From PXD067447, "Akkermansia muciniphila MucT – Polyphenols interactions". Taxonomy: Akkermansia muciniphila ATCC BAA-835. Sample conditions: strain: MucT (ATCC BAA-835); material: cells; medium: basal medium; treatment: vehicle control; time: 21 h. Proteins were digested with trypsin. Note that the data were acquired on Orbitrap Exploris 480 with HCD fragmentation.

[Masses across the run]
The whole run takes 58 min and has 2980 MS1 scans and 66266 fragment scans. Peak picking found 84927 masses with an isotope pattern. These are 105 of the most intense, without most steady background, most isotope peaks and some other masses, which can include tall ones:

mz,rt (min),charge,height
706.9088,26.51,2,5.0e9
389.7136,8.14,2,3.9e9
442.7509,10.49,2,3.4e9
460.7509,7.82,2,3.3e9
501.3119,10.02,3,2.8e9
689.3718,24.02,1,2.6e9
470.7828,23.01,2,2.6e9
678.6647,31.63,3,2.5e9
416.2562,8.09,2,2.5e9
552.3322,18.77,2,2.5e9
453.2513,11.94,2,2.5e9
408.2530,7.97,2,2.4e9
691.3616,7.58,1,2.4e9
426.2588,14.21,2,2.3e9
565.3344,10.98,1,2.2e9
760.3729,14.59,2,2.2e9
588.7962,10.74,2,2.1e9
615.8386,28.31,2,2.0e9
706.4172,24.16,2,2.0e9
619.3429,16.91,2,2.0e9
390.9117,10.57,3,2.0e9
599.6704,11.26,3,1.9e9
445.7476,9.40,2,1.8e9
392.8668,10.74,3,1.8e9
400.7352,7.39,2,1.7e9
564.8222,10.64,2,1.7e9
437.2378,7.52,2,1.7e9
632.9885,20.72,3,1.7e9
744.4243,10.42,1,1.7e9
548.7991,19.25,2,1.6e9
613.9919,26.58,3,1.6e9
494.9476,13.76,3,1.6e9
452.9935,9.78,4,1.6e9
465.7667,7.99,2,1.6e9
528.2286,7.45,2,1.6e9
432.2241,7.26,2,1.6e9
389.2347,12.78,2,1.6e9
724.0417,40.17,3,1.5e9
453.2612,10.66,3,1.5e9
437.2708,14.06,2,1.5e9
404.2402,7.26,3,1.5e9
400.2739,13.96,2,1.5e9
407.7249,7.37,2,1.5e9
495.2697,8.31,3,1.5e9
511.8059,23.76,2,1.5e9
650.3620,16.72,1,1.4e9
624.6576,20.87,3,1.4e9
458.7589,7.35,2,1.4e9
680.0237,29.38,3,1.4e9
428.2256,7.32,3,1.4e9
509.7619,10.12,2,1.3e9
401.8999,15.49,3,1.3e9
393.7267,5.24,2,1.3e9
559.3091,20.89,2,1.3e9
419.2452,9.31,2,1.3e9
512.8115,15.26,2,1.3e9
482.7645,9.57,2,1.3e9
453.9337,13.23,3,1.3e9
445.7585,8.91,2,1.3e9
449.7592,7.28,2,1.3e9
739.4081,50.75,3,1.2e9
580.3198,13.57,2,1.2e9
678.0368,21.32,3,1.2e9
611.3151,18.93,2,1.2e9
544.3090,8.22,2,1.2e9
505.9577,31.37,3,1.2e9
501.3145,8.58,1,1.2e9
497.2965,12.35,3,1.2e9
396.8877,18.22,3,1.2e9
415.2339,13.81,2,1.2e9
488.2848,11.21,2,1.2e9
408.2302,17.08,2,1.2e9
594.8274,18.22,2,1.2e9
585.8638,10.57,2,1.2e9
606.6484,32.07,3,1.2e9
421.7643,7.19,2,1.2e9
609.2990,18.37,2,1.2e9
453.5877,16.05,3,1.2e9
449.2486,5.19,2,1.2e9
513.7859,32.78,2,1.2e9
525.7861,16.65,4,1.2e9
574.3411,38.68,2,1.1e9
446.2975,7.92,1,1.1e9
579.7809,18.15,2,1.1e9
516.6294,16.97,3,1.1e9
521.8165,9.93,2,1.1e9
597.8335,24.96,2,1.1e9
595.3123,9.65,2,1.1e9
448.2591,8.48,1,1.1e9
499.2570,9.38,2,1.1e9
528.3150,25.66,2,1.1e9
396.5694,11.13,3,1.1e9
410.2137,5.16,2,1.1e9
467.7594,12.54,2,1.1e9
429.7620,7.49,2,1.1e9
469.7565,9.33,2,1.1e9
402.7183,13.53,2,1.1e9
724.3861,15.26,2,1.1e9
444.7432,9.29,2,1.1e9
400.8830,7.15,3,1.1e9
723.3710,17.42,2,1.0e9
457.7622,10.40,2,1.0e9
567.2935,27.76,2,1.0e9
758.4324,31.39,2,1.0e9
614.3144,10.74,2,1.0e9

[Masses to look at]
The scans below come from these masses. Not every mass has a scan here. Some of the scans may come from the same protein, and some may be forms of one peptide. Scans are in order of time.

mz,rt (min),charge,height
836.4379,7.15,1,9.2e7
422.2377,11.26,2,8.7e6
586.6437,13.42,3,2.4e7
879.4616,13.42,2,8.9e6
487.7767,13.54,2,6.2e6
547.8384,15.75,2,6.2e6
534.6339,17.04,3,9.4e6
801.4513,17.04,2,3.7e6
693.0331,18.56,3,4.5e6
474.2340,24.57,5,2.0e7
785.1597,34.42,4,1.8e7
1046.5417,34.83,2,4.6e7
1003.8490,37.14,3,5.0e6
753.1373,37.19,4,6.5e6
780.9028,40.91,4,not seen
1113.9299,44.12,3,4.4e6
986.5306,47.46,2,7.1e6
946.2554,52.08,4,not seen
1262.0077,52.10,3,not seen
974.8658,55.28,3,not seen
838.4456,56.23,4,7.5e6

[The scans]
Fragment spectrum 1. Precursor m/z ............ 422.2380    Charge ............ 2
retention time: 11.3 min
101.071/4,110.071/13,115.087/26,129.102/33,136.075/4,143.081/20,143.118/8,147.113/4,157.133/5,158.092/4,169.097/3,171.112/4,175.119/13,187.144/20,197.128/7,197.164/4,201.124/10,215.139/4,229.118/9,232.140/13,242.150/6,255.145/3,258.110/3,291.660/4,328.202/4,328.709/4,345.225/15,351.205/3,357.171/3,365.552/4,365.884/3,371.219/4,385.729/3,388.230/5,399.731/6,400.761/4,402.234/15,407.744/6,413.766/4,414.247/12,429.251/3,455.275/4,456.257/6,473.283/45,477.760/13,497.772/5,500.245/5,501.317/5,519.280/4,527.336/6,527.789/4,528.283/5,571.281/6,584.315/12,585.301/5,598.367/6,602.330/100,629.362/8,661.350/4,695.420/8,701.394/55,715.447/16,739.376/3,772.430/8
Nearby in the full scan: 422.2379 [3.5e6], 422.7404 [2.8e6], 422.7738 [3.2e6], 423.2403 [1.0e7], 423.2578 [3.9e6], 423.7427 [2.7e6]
Candidate sequences:
1) AAVEQIGR	very strong
Protein: Uncharacterized protein (Amuc_0793, B2UQ92)
Annotated peaks: y5 602.33; y6 701.39; y4 473.28; a2 115.09; b2 143.08; y3 345.23; y1 175.12; y2 232.14; y5-18 584.32; int. VE-28 201.12; int. VE 229.12; y7 772.43; int. AV-28 143.12; b3 242.15; y4-17 456.26; y5-17 585.30; y4-18 455.28; int. AV 171.11; y1-17 158.09; y3-17 328.20; imm. Q 101.07; y6(2+) 351.21; int. EQ 258.11

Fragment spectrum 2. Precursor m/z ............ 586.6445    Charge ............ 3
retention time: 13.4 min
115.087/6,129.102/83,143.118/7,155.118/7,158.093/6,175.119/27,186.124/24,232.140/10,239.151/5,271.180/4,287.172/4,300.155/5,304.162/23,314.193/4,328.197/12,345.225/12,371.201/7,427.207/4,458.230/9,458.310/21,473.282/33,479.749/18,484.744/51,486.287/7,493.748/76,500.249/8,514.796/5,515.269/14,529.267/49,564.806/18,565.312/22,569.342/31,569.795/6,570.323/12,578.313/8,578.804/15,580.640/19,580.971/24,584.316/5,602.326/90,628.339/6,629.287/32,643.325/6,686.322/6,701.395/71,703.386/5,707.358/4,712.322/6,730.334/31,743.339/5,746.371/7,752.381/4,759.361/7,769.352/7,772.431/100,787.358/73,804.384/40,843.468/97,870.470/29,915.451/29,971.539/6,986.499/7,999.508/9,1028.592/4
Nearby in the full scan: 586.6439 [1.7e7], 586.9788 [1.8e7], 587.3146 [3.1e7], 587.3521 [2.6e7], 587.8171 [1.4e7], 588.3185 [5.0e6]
Against scan 1, the neutral mass is about 914.45 Da heavier. Recurring here: that scan's y1, y2, y3, y4, y5, y6 and y7.
Candidate sequences:
1) VRDEETGKAAVEQIGR	very strong
Protein: Uncharacterized protein (Amuc_0793, B2UQ92)
Annotated peaks: y7 772.43; y8 843.47; y5 602.33; b9(2+) 493.75; b7 787.36; y6 701.40; b9-18(2+) 484.74; b10(2+) 529.27; y4 473.28; b5 629.29; b6 730.33; b8 915.45; y1 175.12; parent-17(3+) 580.97; int. GK 186.12; parent-18(3+) 580.64; b11(2+) 578.80; y3 345.23; y3-17 328.20; y2 232.14; b8(2+) 458.23; b4 500.25; a7 759.36; b7-18 769.35; b9 986.50; y9(2+) 486.29; b3 371.20; y1-17 158.09; b11-18(2+) 569.80; b6-18 712.32; b12(2+) 643.33; y10(2+) 514.80; int. AVE 300.16; y5-18 584.32; b2-17 239.15; y10 1028.59; int. TGK 287.17; b13(2+) 707.36
Looks chimeric with: GLTRAELEER (2+, m/z 587.32): y2 304.16; b6 628.34; y6 746.37; b8 870.47; b9 999.51

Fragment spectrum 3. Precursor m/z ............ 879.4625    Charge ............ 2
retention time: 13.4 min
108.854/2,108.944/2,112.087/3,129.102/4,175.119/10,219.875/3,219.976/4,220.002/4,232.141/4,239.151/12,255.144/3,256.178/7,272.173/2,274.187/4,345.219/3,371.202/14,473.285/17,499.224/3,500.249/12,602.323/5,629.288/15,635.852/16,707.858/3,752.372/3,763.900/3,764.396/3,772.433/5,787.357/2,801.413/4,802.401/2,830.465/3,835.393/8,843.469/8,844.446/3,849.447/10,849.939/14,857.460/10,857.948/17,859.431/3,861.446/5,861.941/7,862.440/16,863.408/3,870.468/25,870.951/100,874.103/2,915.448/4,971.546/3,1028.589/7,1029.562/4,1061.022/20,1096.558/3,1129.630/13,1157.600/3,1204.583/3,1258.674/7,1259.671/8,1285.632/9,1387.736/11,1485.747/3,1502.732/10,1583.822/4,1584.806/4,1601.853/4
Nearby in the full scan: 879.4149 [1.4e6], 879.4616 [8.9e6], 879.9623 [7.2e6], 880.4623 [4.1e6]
Same neutral mass as scan 2, in a different charge state and at about the same time. The peaks in common include scan 2's y1, y2, y3, y4, y5, y7, y8 and y10.
Candidate sequences:
1) VRDEETGKAAVEQIGR	very strong
Protein: Uncharacterized protein (Amuc_0793, B2UQ92)
Annotated peaks: parent-17(2+) 870.95; parent-18(2+) 870.47; y4 473.29; b5 629.29; b3 371.20; y11 1129.63; b2-17 239.15; b4 500.25; y13 1387.74; y1 175.12; y14 1502.73; b12 1285.63; y8 843.47; y12 isotope 1259.67; b2 256.18; y10 1028.59; y12 1258.67; y7 772.43; y5 602.32; y2 232.14; b8 915.45; b15 1583.82; b14(2+) isotope 764.40; y9 971.55; imm. R-17 112.09; y14-17 1485.75; y3 345.22; b14(2+) 763.90; b7 787.36

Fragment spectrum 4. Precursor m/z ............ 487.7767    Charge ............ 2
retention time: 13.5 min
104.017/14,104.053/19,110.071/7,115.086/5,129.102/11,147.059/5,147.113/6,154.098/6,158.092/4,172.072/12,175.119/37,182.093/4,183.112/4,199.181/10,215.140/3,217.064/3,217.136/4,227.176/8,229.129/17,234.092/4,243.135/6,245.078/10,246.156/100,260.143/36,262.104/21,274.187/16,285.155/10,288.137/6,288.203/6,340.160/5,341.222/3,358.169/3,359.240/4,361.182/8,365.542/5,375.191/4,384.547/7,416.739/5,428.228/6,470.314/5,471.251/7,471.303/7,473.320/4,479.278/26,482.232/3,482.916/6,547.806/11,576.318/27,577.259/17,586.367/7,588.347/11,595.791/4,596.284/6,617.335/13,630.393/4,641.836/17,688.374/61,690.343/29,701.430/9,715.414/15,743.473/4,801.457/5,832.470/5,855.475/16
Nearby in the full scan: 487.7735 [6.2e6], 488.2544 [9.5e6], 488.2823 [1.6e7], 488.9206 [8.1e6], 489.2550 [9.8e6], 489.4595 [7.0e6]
Candidate sequences:
1) AAMLDVARK	strong
Protein: Uncharacterized protein (Amuc_0793, B2UQ92)
Annotated peaks: imm. M 104.05; y1-18 129.10; y5 588.35; y6 701.43; y1 147.11; y7 832.47; y7(2+) 416.74; a2 115.09; y4 473.32
Looks chimeric with: NGIITDGER (2+, m/z 487.75): b2 172.07; y1 175.12; b3 285.16; y3 361.18; y5 577.26; y6 690.34

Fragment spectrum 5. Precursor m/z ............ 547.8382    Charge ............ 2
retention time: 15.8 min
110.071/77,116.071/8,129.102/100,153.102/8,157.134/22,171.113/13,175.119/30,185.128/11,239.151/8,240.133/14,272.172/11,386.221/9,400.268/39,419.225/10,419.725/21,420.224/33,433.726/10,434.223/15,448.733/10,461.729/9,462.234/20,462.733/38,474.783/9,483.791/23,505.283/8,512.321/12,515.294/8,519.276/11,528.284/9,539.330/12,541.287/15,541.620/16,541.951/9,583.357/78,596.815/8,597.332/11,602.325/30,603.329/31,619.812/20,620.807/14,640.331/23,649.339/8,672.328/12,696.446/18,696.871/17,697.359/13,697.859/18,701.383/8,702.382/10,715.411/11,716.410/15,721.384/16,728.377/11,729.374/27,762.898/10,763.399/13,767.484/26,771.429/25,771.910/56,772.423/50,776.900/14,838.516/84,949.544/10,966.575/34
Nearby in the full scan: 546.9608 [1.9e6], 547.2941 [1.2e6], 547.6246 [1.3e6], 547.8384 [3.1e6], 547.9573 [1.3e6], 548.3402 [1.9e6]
Candidate sequences:
1) KQAALPPLTR	very strong
Protein: Uncharacterized protein (Amuc_0793, B2UQ92)
Annotated peaks: y8 838.52; y5 583.36; y9 966.58; y1 175.12; y7 767.48; y9(2+) 483.79; y6 696.45; b2-17 240.13; b5 512.32; parent-17(2+) 539.33; y9-17 949.54; y9-18(2+) 474.78; b2-18 239.15

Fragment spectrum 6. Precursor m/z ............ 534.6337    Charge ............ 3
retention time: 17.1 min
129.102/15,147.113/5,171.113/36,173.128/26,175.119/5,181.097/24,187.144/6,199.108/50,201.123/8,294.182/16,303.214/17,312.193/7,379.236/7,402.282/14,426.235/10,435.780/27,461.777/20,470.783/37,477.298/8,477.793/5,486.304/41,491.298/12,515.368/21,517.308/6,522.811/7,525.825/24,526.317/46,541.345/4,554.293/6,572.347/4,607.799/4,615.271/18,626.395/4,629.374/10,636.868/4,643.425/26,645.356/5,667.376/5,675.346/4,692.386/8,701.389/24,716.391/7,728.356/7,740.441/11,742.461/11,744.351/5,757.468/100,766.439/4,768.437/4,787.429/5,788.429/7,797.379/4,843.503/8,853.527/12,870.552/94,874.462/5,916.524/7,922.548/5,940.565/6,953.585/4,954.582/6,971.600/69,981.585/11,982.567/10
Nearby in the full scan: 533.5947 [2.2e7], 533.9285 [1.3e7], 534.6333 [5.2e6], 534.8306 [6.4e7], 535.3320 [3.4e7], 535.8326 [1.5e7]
Candidate sequences:
1) TVEEVKKLNDSLAR	strong
Protein: Uncharacterized protein (Amuc_0793, B2UQ92)
Annotated peaks: a2 173.13; y12(2+) 701.39; b2 201.12; y12-18(2+) 692.39; y7 788.43; y8 916.52; y9(2+) 522.81; y1 175.12; y11(2+) 636.87; y10(2+) 572.35; y6 675.35
Looks chimeric with: PTINQLVRK (2+, m/z 534.83): y1 147.11; b2 199.11; y2 303.21; b3 312.19; y3 402.28; b4 426.24; y4 515.37; b5 554.29; y5 643.43; b6 667.38; y6 757.47; y7 870.55; b8 922.55; y8 971.60

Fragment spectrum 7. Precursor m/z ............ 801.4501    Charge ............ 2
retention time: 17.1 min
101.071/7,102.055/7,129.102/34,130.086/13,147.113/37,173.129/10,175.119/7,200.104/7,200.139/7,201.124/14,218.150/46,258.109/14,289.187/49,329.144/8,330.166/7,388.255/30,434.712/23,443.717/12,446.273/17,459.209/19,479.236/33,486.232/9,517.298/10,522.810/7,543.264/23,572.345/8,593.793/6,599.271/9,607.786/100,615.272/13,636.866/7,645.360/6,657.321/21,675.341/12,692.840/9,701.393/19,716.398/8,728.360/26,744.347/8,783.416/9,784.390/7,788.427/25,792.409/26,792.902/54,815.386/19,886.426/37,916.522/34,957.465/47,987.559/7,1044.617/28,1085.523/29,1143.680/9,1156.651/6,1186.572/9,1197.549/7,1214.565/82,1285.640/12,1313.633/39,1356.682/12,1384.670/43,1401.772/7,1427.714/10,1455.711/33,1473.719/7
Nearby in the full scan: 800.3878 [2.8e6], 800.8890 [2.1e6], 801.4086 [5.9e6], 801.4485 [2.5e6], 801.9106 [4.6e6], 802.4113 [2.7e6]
The same neutral mass as scan 6, at another charge and at about the same time. The peaks in common include scan 6's y1, y6, y7, y8, y9(2+), y10(2+), y11(2+) and y12(2+).
Candidate sequences:
1) TVEEVKKLNDSLAR	very strong
Protein: Uncharacterized protein (Amuc_0793, B2UQ92)
Annotated peaks: y8 916.52; y9 1044.62; y7 788.43; b4 459.21; y12(2+) 701.39; y4 446.27; b2 201.12; y6 675.34; a2 173.13; y10 1143.68; y10(2+) 572.35; y1 175.12; y11(2+) 636.87; imm. E 102.06; b3 330.17; y9(2+) 522.81; y12 1401.77
Looks chimeric with: REAEELSAAQEVAAK (2+, m/z 801.41): y1 147.11; y2 218.15; y3 289.19; y4 388.26; b4 486.23; y5 517.30; b5 615.27; y6 645.36; y7 716.40; b6 728.36; b7 815.39; b8 886.43; b9 957.47; b10 1085.52; b11 1214.57; b12 1313.63; b13 1384.67; b14 1455.71

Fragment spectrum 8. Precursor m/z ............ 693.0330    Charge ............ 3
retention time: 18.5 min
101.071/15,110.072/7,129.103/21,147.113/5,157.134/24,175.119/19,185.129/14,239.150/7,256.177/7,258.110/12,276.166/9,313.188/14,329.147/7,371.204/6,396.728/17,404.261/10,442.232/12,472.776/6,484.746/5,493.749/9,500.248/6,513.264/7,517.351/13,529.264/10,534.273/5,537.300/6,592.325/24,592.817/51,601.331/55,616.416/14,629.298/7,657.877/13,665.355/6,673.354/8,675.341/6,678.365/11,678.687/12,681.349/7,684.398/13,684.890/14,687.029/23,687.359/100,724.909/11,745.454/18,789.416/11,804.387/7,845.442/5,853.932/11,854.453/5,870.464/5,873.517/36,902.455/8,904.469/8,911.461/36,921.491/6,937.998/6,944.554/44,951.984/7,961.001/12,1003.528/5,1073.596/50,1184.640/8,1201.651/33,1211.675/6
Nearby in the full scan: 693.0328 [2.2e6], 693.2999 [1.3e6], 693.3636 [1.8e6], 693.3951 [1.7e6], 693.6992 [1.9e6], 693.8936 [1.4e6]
Against scan 2, this peptide measures about 319.17 Da heavier. Recurring here: that scan's b3, b4, b5, b9(2+), b10(2+) and y1. Moved by the same mass: that scan's y5 to 921.49 (y7 here).
Candidate sequences:
1) VRDEETGKAAVEQIGRYR	very strong
Protein: Uncharacterized protein (Amuc_0793, B2UQ92)
Annotated peaks: parent-17(3+) 687.36; y9-18 1073.60; y16(2+) 911.46; parent-18(3+) 687.03; y1 175.12; y6(2+) 396.73; imm. Q 101.07; y14(2+) 789.42; y13(2+) 724.91; b10(2+) 529.26; b9(2+) 493.75; y7-17 904.47; y16-18(2+) 902.46; b2-17 239.15; b2 256.18; b17(2+) 951.98; b5 629.30; b3 371.20; y9-18(2+) 537.30; y7 921.49; b4 500.25; y8-17 1003.53; b9-18(2+) 484.75; y15-17(2+) 845.44; b16(2+) 870.46; y4-17 534.27

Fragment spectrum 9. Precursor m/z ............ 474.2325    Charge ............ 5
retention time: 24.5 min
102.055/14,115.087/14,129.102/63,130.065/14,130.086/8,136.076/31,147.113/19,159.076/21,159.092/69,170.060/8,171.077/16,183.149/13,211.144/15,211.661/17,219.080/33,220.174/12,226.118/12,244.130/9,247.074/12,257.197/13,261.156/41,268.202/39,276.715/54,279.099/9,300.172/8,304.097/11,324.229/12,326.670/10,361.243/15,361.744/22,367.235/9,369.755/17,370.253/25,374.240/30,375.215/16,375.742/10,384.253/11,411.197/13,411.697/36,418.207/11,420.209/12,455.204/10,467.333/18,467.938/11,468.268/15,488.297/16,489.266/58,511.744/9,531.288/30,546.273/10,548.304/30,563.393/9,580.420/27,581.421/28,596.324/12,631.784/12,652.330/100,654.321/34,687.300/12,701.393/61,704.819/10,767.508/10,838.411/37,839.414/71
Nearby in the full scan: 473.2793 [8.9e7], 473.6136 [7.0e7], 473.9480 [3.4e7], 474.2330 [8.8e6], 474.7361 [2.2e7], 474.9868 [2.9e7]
Candidate sequences: unidentified
Seems to contain ions of: KKPILWYDINK (3+, m/z 473.28): y1 147.11; b2 257.20; y2 261.16; y3 374.24; b4 467.33; y4 489.27; b5 580.42; y5 652.33; y6 838.41

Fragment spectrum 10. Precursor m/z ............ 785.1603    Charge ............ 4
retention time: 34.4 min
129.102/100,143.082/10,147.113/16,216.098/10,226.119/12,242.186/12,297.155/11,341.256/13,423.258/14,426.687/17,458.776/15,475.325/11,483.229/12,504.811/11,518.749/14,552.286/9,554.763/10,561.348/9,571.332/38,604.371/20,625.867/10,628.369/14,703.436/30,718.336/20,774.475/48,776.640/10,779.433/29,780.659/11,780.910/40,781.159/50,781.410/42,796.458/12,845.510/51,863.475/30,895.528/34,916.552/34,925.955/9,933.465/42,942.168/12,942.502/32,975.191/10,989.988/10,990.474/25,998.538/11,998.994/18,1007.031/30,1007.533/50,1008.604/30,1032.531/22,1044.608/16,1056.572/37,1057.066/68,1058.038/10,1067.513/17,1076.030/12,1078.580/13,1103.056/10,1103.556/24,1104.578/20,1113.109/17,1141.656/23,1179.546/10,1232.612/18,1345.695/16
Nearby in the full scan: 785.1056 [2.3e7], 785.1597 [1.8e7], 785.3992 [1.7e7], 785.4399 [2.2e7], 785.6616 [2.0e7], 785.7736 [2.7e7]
Candidate sequences:
1) QSVASMHEIAAALDKVTDEPGAAAAVETVKK	strong
Protein: Uncharacterized protein (Amuc_0793, B2UQ92)
Annotated peaks: y1-18 129.10; y8 845.51; parent-17(4+) isotope 781.16; y7 774.48; parent-17(4+) 2nd isotope 781.41; parent-17(4+) 780.91; y12(2+) 571.33; y9 916.55; y6 703.44; b19-17(2+) 990.47; y12 1141.66; y5 604.37; b19(2+) 998.99; b8-18(2+) 426.69; b21-17(2+) 1067.51; y1 147.11; y11 1044.61; y9(2+) 458.78; y8(2+) 423.26; b10-18(2+) 518.75; b21(2+) 1076.03; b9-18(2+) 483.23; int. PGA 226.12; parent-18(4+) 780.66; b3-18 297.16; y20-17(2+) 998.54; y4 475.33; b2 216.10; b11-17(2+) 554.76; b12-17 1179.55; b19-18(2+) 989.99; int. AA 143.08; b18-17(2+) 925.96
Looks chimeric with: KLVEGTPAVILEAVSKDEANAAK (3+, m/z 785.10): b2 242.19; b3 341.26; b6 628.37; y7 718.34; b8 796.46; b9 895.53; y9 933.47; b10 1008.60; y10 1032.53; y12 1232.61; y13 1345.70

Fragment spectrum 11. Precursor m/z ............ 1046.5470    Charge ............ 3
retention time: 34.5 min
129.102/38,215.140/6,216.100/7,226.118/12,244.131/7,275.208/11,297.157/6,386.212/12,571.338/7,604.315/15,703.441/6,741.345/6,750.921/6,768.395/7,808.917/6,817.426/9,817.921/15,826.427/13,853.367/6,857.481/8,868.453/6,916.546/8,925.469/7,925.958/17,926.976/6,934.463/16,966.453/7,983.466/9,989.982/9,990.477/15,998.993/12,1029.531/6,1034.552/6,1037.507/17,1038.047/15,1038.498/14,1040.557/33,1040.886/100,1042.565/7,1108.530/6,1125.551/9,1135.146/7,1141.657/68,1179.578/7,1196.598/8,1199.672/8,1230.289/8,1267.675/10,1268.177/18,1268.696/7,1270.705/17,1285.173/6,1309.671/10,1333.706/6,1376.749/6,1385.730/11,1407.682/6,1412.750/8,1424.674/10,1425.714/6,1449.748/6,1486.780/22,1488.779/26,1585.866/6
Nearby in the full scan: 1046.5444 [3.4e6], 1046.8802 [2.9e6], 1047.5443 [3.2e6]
The same neutral mass as scan 10, at another charge and at about the same time. Recurring here: scan 10's b2, b19(2+), y6, y9, y12 and y12(2+).
Candidate sequences:
1) QSVASMHEIAAALDKVTDEPGAAAAVETVKK	very strong
Protein: Uncharacterized protein (Amuc_0793, B2UQ92)
Annotated peaks: parent-17(3+) 1040.89; y12 1141.66; y1-18 129.10; parent-18(3+) 1040.56; y15 1486.78; y25(2+) isotope 1268.18; y13 1270.71; b18-17(2+) 925.96; b18(2+) 934.46; b19-17(2+) 990.48; b16-17(2+) 817.92; b20-18(2+) 1038.50; b16(2+) 826.43; int. PGA 226.12; b19(2+) 998.99; y14 1385.73; y2 275.21; b14 1424.67; b13 1309.67; y25(2+) 1267.68; b9 983.47; b16-18(2+) 817.43; b19-18(2+) 989.98; b11 1125.55; y9 916.55; y17(2+) 857.48; b2 216.10; b18-18(2+) 925.47; b9-17 966.45; y21(2+) 1042.57; y12(2+) 571.34; int. DK 244.13; b15-17(2+) 768.40; y16 1585.87; b11-17 1108.53; b7 741.35; b17-17(2+) 868.45; b14-17 1407.68; b3-18 297.16; b8-17 853.37; y6 703.44

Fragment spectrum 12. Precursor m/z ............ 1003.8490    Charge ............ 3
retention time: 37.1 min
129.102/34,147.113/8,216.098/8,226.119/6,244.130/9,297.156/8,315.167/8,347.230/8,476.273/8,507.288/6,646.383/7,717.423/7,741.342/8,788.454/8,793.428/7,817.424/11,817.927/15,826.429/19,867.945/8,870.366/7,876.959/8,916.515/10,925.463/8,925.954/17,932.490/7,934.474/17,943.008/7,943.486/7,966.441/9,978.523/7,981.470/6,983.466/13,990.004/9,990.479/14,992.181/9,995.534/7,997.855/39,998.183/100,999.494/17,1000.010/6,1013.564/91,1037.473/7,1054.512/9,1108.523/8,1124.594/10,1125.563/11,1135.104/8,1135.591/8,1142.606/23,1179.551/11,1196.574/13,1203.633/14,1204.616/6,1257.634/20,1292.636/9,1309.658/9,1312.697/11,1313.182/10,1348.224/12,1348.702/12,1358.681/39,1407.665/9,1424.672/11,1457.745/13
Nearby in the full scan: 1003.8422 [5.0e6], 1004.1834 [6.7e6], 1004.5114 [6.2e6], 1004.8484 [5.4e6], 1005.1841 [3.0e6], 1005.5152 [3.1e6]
Relative to scan 10, the neutral mass is about 128.09 Da lighter. The peaks in common include scan 10's b2 and y1. Moved by the same mass: scan 10's y4 to 347.23 (y3 here), y5 to 476.27 (y4 here), y7 to 646.38 (y6 here), y8 to 717.42 (y7 here), y9 to 788.45 (y8 here).
Candidate sequences:
1) QSVASMHEIAAALDKVTDEPGAAAAVETVK	very strong
Protein: Uncharacterized protein (Amuc_0793, B2UQ92)
Annotated peaks: parent-17(3+) 998.18; y11 1013.56; y14 1358.68; parent-18(3+) 997.86; y1-18 129.10; y12 1142.61; y13 1257.63; b16(2+) 826.43; b18-17(2+) 925.95; b18(2+) 934.47; b16-17(2+) 817.93; y24(2+) 1203.63; b19-17(2+) 990.48; b9 983.47; y15 1457.75; b12 1196.57; b16-18(2+) 817.42; b12-17 1179.55; b14 1424.67; y12-18 1124.59; y10 916.52; b14-17 1407.67; b9-17 966.44; b13 1309.66; int. DK 244.13; b10 1054.51; b13-17 1292.64; y4 476.27; b11-17 1108.52; b7 741.34; y3 347.23; y23(2+) 1135.10; y8 788.45; b2 216.10; b3-18 297.16; b18-18(2+) 925.46; b17(2+) 876.96; y1 147.11; b3 315.17; b17-18(2+) 867.95; y16(2+) 793.43; y19(2+) 943.01; b8 870.37; y20(2+) 978.52; b10-17 1037.47; y6 646.38; y7 717.42; int. PGA 226.12; y11(2+) 507.29

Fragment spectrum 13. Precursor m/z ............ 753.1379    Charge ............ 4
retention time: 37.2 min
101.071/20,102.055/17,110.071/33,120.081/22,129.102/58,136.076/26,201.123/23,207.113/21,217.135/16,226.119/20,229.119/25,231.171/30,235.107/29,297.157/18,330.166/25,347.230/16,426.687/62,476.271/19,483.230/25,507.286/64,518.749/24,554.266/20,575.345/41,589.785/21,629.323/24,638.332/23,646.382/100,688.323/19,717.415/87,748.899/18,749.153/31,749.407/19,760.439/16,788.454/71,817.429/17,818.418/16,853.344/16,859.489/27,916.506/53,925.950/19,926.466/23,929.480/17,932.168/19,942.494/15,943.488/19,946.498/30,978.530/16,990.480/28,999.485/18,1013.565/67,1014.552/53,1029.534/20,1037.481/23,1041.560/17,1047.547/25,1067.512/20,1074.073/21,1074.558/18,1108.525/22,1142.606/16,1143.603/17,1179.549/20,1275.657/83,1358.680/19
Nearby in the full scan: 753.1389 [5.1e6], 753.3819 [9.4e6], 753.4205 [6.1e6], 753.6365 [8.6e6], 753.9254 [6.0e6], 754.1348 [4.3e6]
The same neutral mass as scan 12, at another charge and at about the same time. Recurring here: scan 12's y7, y8, y10, y11, y11(2+), y12, y14 and y20(2+).
Candidate sequences:
1) QSVASMHEIAAALDKVTDEPGAAAAVETVK	strong
Protein: Uncharacterized protein (Amuc_0793, B2UQ92)
Annotated peaks: y6 646.38; y7 717.42; y8 788.45; y11 1013.57; y11(2+) 507.29; b8-18(2+) 426.69; y1-18 129.10; y10 916.51; y5 575.35; imm. H 110.07; b19-17(2+) 990.48; y9 859.49; int. LD 229.12; int. VET 330.17; b9-18(2+) 483.23; y13(2+) 629.32; b10-18(2+) 518.75; int. VT 201.12; b10-17 1037.48; b11-17 1108.53; b12-18(2+) 589.79; b12-17 1179.55; int. PGA 226.12; b21-17(2+) 1067.51; b11-18(2+) 554.27; a1 101.07; b18-17(2+) 925.95; y14 1358.68; y4 476.27; b3-18 297.16; y12 isotope 1143.60; b16-18(2+) 817.43; imm. E 102.06; b8-17 853.34; y20(2+) 978.53; y3 347.23; y12 1142.61
Looks chimeric with: AYVKLANGETLDLV (2+, m/z 753.42): y2 231.17; b2 235.11; b7 760.44; b9 946.50; b10 1047.55; b12 1275.66

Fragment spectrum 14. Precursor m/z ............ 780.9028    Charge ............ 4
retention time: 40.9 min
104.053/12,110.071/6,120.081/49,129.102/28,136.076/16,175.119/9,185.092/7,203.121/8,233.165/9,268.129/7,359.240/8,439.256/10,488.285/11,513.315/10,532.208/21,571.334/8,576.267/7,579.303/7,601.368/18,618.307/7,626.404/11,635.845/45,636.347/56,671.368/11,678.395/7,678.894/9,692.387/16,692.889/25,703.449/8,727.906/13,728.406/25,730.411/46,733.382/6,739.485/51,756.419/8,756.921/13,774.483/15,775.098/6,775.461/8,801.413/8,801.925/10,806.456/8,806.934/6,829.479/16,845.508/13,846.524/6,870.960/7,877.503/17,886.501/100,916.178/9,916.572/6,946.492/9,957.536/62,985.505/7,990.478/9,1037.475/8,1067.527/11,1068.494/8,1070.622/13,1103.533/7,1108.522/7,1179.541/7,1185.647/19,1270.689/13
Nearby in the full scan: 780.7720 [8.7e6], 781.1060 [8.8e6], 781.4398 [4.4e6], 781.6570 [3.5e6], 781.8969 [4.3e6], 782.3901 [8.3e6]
Against scan 10, this peptide measures about 17.03 Da lighter. Recurring here: scan 10's y6, y7, y8 and y12(2+). Shifted by that mass, divided by the ion's charge: scan 10's b19(2+) to 990.48, b21(2+) to 1067.53.
Candidate sequences:
1) [-17.0265]-QSVASMHEIAAALDKVTDEPGAAAAVETVKK	strong
Protein: Uncharacterized protein (Amuc_0793, B2UQ92)
Annotated peaks: y13(2+) isotope 636.35; y13(2+) 635.85; y1-18 129.10; y7 774.48; y8 845.51; y13 1270.69; imm. M 104.05; b21(2+) 1067.53; b19(2+) 990.48; y12(2+) 571.33; y6 703.45; b10 1037.48; b17(3+) 579.30; b11 1108.52; b12 1179.54; imm. H 110.07
Looks chimeric with: KRLDIIPSTMDLAGVEIELAR (3+, m/z 780.77): y1 175.12; y3 359.24; y4 488.29; b4 513.32; y5 601.37; b5 626.40; y6 730.41; b6 739.49; y7 829.48; y8 886.50; y9 957.54; y10 1070.62; y11 1185.65

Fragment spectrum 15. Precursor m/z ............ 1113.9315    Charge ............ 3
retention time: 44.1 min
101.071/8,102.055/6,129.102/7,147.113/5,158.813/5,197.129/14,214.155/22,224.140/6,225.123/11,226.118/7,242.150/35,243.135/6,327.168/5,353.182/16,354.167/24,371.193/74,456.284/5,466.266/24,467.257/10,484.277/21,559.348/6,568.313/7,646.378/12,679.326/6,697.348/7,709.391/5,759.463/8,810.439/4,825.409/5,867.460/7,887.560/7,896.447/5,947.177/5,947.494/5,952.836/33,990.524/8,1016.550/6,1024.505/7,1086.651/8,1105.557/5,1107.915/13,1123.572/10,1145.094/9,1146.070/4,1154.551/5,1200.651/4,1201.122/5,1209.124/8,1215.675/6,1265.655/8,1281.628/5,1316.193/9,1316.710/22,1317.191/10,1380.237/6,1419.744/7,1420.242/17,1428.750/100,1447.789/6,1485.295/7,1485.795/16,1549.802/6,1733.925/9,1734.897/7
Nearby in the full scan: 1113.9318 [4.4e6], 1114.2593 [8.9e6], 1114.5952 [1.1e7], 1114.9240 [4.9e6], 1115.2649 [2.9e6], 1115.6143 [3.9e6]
Candidate sequences:
1) QLELPGATLQEQAQVSAQMTEAQKISGELIK	strong
Protein: Uncharacterized protein (Amuc_0793, B2UQ92)
Annotated peaks: y27(2+) 1428.75; b3 371.19; b2 242.15; b3-17 354.17; b4-18 466.27; a2 214.16; b4 484.28; y27-17(2+) 1420.24; b3-18 353.18; y28(2+) isotope 1485.80; parent-18(3+) 1107.92; y6 646.38; b2-17 225.12; b4-17 467.26; y24(2+) 1316.19; y16 1733.93; y21(2+) 1145.09; y10 1086.65; y22(2+) 1209.12; y23(2+) 1265.66; y28(3+) 990.52; y7 759.46; a1 101.07; y28(2+) 1485.30; int. PGATLQ 568.31; b27(2+) 1419.74; y8 887.56; int. PGA 226.12; y16(2+) 867.46; y1-18 129.10; y26(2+) 1380.24; imm. E 102.06; y13 1447.79; y5 559.35; b2-18 224.14; int. LE 243.14; y19(2+) 1016.55; y29(2+) 1549.80; a4 456.28; y1 147.11; int. PGAT 327.17; b7 709.39; b8 810.44

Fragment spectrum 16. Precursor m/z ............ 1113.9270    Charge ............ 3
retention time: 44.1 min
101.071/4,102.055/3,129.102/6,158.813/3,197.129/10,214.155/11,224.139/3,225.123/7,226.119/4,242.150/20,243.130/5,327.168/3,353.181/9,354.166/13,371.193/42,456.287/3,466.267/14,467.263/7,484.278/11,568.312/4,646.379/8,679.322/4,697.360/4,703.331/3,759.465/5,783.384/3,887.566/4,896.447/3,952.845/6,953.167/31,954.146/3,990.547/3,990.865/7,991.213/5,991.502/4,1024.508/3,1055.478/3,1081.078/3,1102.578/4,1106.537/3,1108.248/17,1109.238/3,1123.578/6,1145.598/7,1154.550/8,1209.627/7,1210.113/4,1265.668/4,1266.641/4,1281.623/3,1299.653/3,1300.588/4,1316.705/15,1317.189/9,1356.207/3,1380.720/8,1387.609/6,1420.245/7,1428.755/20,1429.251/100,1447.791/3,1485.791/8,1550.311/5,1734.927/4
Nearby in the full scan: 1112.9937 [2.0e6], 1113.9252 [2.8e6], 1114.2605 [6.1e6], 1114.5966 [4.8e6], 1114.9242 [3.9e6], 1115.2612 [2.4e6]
Same precursor as scan 15 and at about the same time. Recurring here: scan 15's b3, b4, y6, y7, y8, y13, y23(2+) and y27(2+).
Candidate sequences:
1) QLELPGATLQEQAQVSAQMTEAQKISGELIK	strong
Protein: Uncharacterized protein (Amuc_0793, B2UQ92)
Annotated peaks: b3 371.19; b2 242.15; y27(2+) 1428.76; parent-17(3+) 1108.25; b4-18 466.27; b3-17 354.17; a2 214.16; b4 484.28; b3-18 353.18; y6 646.38; y27-17(2+) 1420.25; b2-17 225.12; y1-18 129.10; y7 759.47; a1 101.07; int. PGATLQ 568.31; y8 887.57; int. PGA 226.12; y23(2+) 1265.67; y13 1447.79; imm. E 102.06; a4 456.29; b2-18 224.14; int. PGAT 327.17

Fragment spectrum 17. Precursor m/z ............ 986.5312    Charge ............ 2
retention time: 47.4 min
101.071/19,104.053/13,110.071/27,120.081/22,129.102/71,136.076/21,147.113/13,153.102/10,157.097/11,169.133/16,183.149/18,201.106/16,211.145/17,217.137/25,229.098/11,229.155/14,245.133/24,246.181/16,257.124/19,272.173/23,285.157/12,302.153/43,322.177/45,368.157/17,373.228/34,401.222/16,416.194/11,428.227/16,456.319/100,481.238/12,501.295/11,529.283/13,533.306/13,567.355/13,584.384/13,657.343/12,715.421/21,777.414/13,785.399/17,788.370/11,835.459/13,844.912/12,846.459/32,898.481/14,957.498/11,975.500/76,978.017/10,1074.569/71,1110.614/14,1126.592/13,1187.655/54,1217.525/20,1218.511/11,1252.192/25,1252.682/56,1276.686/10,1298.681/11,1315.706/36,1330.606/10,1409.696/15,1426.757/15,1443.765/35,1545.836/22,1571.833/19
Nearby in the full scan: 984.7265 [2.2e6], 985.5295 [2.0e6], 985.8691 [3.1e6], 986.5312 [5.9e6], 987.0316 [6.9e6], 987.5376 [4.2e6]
Candidate sequences:
1) LMGVQQQLVEMMQPIVK	very strong
Protein: Uncharacterized protein (Amuc_0793, B2UQ92)
Annotated peaks: y4 456.32; y8 975.50; y9 1074.57; y1-18 129.10; y10 1187.66; b3 302.15; y11 1315.71; y12 1443.77; a4 373.23; y7 846.46; a2 217.14; b2 245.13; y6 715.42; imm. Q 101.07; y13 1571.83; int. QQ 257.12; int. PI-28 183.15; int. PI 211.15; b7 785.40; y2 246.18; b4 401.22; y12-17 1426.76; b8 898.48; y2-17 229.16; b10 1126.59; y5-17 567.36; imm. M 104.05; y13-18(2+) 777.41; b5 529.28; y5 584.38; y1 147.11; b6 657.34; int. GVQ 285.16; y11-17 1298.68; int. GV 157.10; int. MGVQ 416.19; y8-18 957.50; parent-17(2+) 978.02

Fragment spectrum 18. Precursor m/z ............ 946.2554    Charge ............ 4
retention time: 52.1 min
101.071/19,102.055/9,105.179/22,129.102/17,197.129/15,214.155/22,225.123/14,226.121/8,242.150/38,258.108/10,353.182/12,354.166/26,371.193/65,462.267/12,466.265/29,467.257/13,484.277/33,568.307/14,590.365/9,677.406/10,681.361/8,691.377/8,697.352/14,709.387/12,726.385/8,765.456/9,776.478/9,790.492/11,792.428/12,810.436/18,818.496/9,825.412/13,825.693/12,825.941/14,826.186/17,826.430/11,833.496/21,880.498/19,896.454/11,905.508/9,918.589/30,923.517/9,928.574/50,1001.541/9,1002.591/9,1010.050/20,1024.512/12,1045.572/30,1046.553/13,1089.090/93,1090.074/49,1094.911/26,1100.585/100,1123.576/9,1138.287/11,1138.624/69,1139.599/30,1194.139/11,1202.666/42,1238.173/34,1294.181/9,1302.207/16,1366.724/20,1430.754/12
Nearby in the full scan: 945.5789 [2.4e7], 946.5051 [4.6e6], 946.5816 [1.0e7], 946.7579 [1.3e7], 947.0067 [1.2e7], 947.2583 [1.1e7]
Candidate sequences:
1) [-17.0265]-QLELP[+15.9949]GATLQEQAQVSAQMTEAQKISGELIKSLSR	strong
Protein: Uncharacterized protein (Amuc_0793, B2UQ92)
Annotated peaks: y20(2+) 1089.09; y21(2+) 1138.62; int. LQE 371.19; y22(2+) 1202.67; y23(2+) 1238.17; y19(2+) 1045.57; b3 354.17; y18(2+) 1010.05; y25(2+) 1366.72; y16(2+) 880.50; imm. Q 101.07; y24(2+) 1302.21; a2 197.13; b2 225.12; b4 467.26; y26(2+) 1430.75; int. LQE-18 353.18; y4 462.27; y22-17(2+) 1194.14; y14(2+) 765.46; y18-17(2+) 1001.54; y5 590.37; imm. E 102.06; y9 1002.59; y20(3+) 726.39

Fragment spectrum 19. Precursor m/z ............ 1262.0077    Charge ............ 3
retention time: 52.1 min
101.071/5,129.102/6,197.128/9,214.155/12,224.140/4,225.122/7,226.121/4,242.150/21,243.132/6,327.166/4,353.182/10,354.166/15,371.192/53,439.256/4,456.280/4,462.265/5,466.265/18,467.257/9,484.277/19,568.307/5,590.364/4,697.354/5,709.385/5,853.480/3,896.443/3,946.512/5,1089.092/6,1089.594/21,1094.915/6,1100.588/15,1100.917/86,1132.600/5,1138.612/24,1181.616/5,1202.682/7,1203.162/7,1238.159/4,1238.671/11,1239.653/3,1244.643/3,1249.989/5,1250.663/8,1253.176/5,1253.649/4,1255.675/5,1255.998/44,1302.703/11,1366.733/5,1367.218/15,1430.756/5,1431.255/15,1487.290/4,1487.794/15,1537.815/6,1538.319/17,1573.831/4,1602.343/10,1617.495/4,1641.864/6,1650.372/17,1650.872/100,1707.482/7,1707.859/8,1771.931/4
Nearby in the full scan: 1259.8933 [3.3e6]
Candidate sequences:
1) QLELPGATLQEQAQ[+0.9840]VSAQMTEAQKISGELIKSLSR	weak
2) QLELPGATLQEQAQVSAQMTEAQ[+0.9840]KISGELIKSLSR	very weak
3) QLELPGATLQEQ[+0.9840]AQVSAQMTEAQKISGELIKSLSR	very weak
Protein: Uncharacterized protein (Amuc_0793, B2UQ92), if the peptide is right
Annotated peaks for the leading candidate: y31(2+) 1650.87; b3 371.19; parent-18(3+) 1256.00; y21(2+) 1138.61; b2 242.15; b4 484.28; b4-18 466.27; y28(2+) 1538.32; y25(2+) 1367.22; b3-17 354.17; y26(2+) 1431.26; y27(2+) 1487.79; a2 214.16; y23(2+) 1238.67; y24(2+) 1302.70; y30(2+) 1602.34; b3-18 353.18; b4-17 467.26; y22(2+) 1203.16; b2-17 225.12; y31-18(2+) 1641.86; y20(2+) 1089.09; a1 101.07; b7 709.39; y4 462.27; y29(2+) 1573.83; y33(2+) 1771.93; y5 590.36; int. PGAT 327.17; int. PGA 226.12; b2-18 224.14

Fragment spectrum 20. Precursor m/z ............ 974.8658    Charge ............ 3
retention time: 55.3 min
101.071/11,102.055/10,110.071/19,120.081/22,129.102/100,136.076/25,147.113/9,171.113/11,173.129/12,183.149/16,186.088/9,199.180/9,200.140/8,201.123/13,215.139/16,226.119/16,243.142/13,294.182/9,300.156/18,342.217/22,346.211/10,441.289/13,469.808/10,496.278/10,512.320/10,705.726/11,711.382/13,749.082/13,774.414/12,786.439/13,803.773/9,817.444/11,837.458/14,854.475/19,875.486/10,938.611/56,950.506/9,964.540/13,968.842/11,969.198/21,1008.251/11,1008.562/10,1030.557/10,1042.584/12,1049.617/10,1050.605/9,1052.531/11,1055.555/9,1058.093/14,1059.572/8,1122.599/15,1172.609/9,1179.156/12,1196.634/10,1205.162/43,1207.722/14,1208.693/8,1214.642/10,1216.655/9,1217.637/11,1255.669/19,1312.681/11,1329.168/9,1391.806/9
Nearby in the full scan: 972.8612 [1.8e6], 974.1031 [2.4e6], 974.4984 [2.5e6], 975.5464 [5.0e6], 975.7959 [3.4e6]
Candidate sequences:
1) EGLLTPDLQKALADLQSVQKELAQASR	strong
Protein: Uncharacterized protein (Amuc_0793, B2UQ92)
Annotated peaks: y22(2+) 1205.16; parent-17(3+) 969.20; y23(2+) 1255.67; b3 300.16; y19(2+) 1042.58; y7 774.41; imm. Q 101.07; y22-17(2+) 1196.63; a1 102.06; b5-18 496.28; y9 1030.56; y11 1216.66

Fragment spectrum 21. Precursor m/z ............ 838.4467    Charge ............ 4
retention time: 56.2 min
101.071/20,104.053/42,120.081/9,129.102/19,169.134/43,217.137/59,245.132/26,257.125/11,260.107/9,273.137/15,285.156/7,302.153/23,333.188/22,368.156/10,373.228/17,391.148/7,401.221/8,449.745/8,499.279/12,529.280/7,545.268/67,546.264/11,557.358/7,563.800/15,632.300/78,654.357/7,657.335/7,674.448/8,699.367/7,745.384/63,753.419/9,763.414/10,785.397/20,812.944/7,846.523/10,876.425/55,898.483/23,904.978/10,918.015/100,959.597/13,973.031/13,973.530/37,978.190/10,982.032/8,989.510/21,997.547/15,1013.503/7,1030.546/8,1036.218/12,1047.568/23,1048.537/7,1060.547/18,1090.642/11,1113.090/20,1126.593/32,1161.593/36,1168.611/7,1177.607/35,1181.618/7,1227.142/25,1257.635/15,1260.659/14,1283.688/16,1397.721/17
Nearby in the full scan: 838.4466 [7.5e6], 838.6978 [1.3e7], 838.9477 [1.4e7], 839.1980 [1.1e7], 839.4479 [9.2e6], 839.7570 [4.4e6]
Against scan 17, this peptide measures about 1378.71 Da heavier. Shared peaks include scan 17's b2, b3, b4, b5, b6, b7, b8 and b10.
Candidate sequences:
1) LMGVQQQLVEMMQPIVKHVTAIMLSPDASR	very strong
Protein: Uncharacterized protein (Amuc_0793, B2UQ92)
Annotated peaks: y17(2+) 918.02; y6 632.30; y5 545.27; y7 745.38; a2 217.14; y8 876.43; imm. M 104.05; y18-17(2+) 973.53; y11 1161.59; y21(2+) 1177.61; b10 1126.59; b2 245.13; y22(2+) 1227.14; b3 302.15; y19(2+) 1047.57; b8 898.48; y3 333.19; y9 989.51; imm. Q 101.07; b7 785.40; y20(2+) 1113.09; y10 1060.55; y13 1397.72; a4 373.23; y23(2+) 1283.69; y5(2+) 273.14; b9 997.55; b11 1257.64; y12 1260.66; y18-18(2+) 973.03; y28(3+) 1036.22; int. QQ 257.13; y14(2+) 763.41; int. MQ 260.11; b4 401.22; b28(3+) 1030.55; y13(2+) 699.37; b6 657.34; b21(2+) 1181.62; y21-18(2+) 1168.61; int. MMQ 391.15; y15(2+) 812.94; int. GVQ 285.16; b5 529.28

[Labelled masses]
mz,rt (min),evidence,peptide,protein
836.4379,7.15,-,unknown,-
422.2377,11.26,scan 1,AAVEQIGR,Uncharacterized protein (B2UQ92)
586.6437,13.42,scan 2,VRDEETGKAAVEQIGR,Uncharacterized protein (B2UQ92)
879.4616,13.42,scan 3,VRDEETGKAAVEQIGR,Uncharacterized protein (B2UQ92)
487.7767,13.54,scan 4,AAMLDVARK,Uncharacterized protein (B2UQ92)
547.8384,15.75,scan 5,KQAALPPLTR,Uncharacterized protein (B2UQ92)
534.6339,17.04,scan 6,TVEEVKKLNDSLAR,Uncharacterized protein (B2UQ92)
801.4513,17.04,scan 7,TVEEVKKLNDSLAR,Uncharacterized protein (B2UQ92)
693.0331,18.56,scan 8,VRDEETGKAAVEQIGRYR,Uncharacterized protein (B2UQ92)
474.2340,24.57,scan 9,unknown,-
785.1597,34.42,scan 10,QSVASMHEIAAALDKVTDEPGAAAAVETVKK,Uncharacterized protein (B2UQ92)
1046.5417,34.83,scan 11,QSVASMHEIAAALDKVTDEPGAAAAVETVKK,Uncharacterized protein (B2UQ92)
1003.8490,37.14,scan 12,QSVASMHEIAAALDKVTDEPGAAAAVETVK,Uncharacterized protein (B2UQ92)
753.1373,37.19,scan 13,QSVASMHEIAAALDKVTDEPGAAAAVETVK,Uncharacterized protein (B2UQ92)
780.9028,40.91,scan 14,[-17.0265]-QSVASMHEIAAALDKVTDEPGAAAAVETVKK,Uncharacterized protein (B2UQ92)
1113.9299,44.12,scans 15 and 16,QLELPGATLQEQAQVSAQMTEAQKISGELIK,Uncharacterized protein (B2UQ92)
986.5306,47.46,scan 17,LMGVQQQLVEMMQPIVK,Uncharacterized protein (B2UQ92)
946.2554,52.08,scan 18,[-17.0265]-QLELP[+15.9949]GATLQEQAQVSAQMTEAQKISGELIKSLSR,Uncharacterized protein (B2UQ92)
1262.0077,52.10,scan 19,QLELPGATLQEQAQ[+0.9840]VSAQMTEAQKISGELIKSLSR (only a guess),"Uncharacterized protein (B2UQ92), if the peptide is right"
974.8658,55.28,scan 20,EGLLTPDLQKALADLQSVQKELAQASR,Uncharacterized protein (B2UQ92)
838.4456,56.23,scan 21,LMGVQQQLVEMMQPIVKHVTAIMLSPDASR,Uncharacterized protein (B2UQ92)

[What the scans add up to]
- Scans 1, 2, 3, 4, 5, 6, 7, 8, 10, 11, 12, 13, 14, 15, 16, 17, 18, 20 and 21: 13 peptides of Uncharacterized protein (Amuc_0793, B2UQ92). These scans cover residues 32-62, 74-108, 112-138, 163-212 and 218-247 of its 272 residues. Scan 19 may belong here too.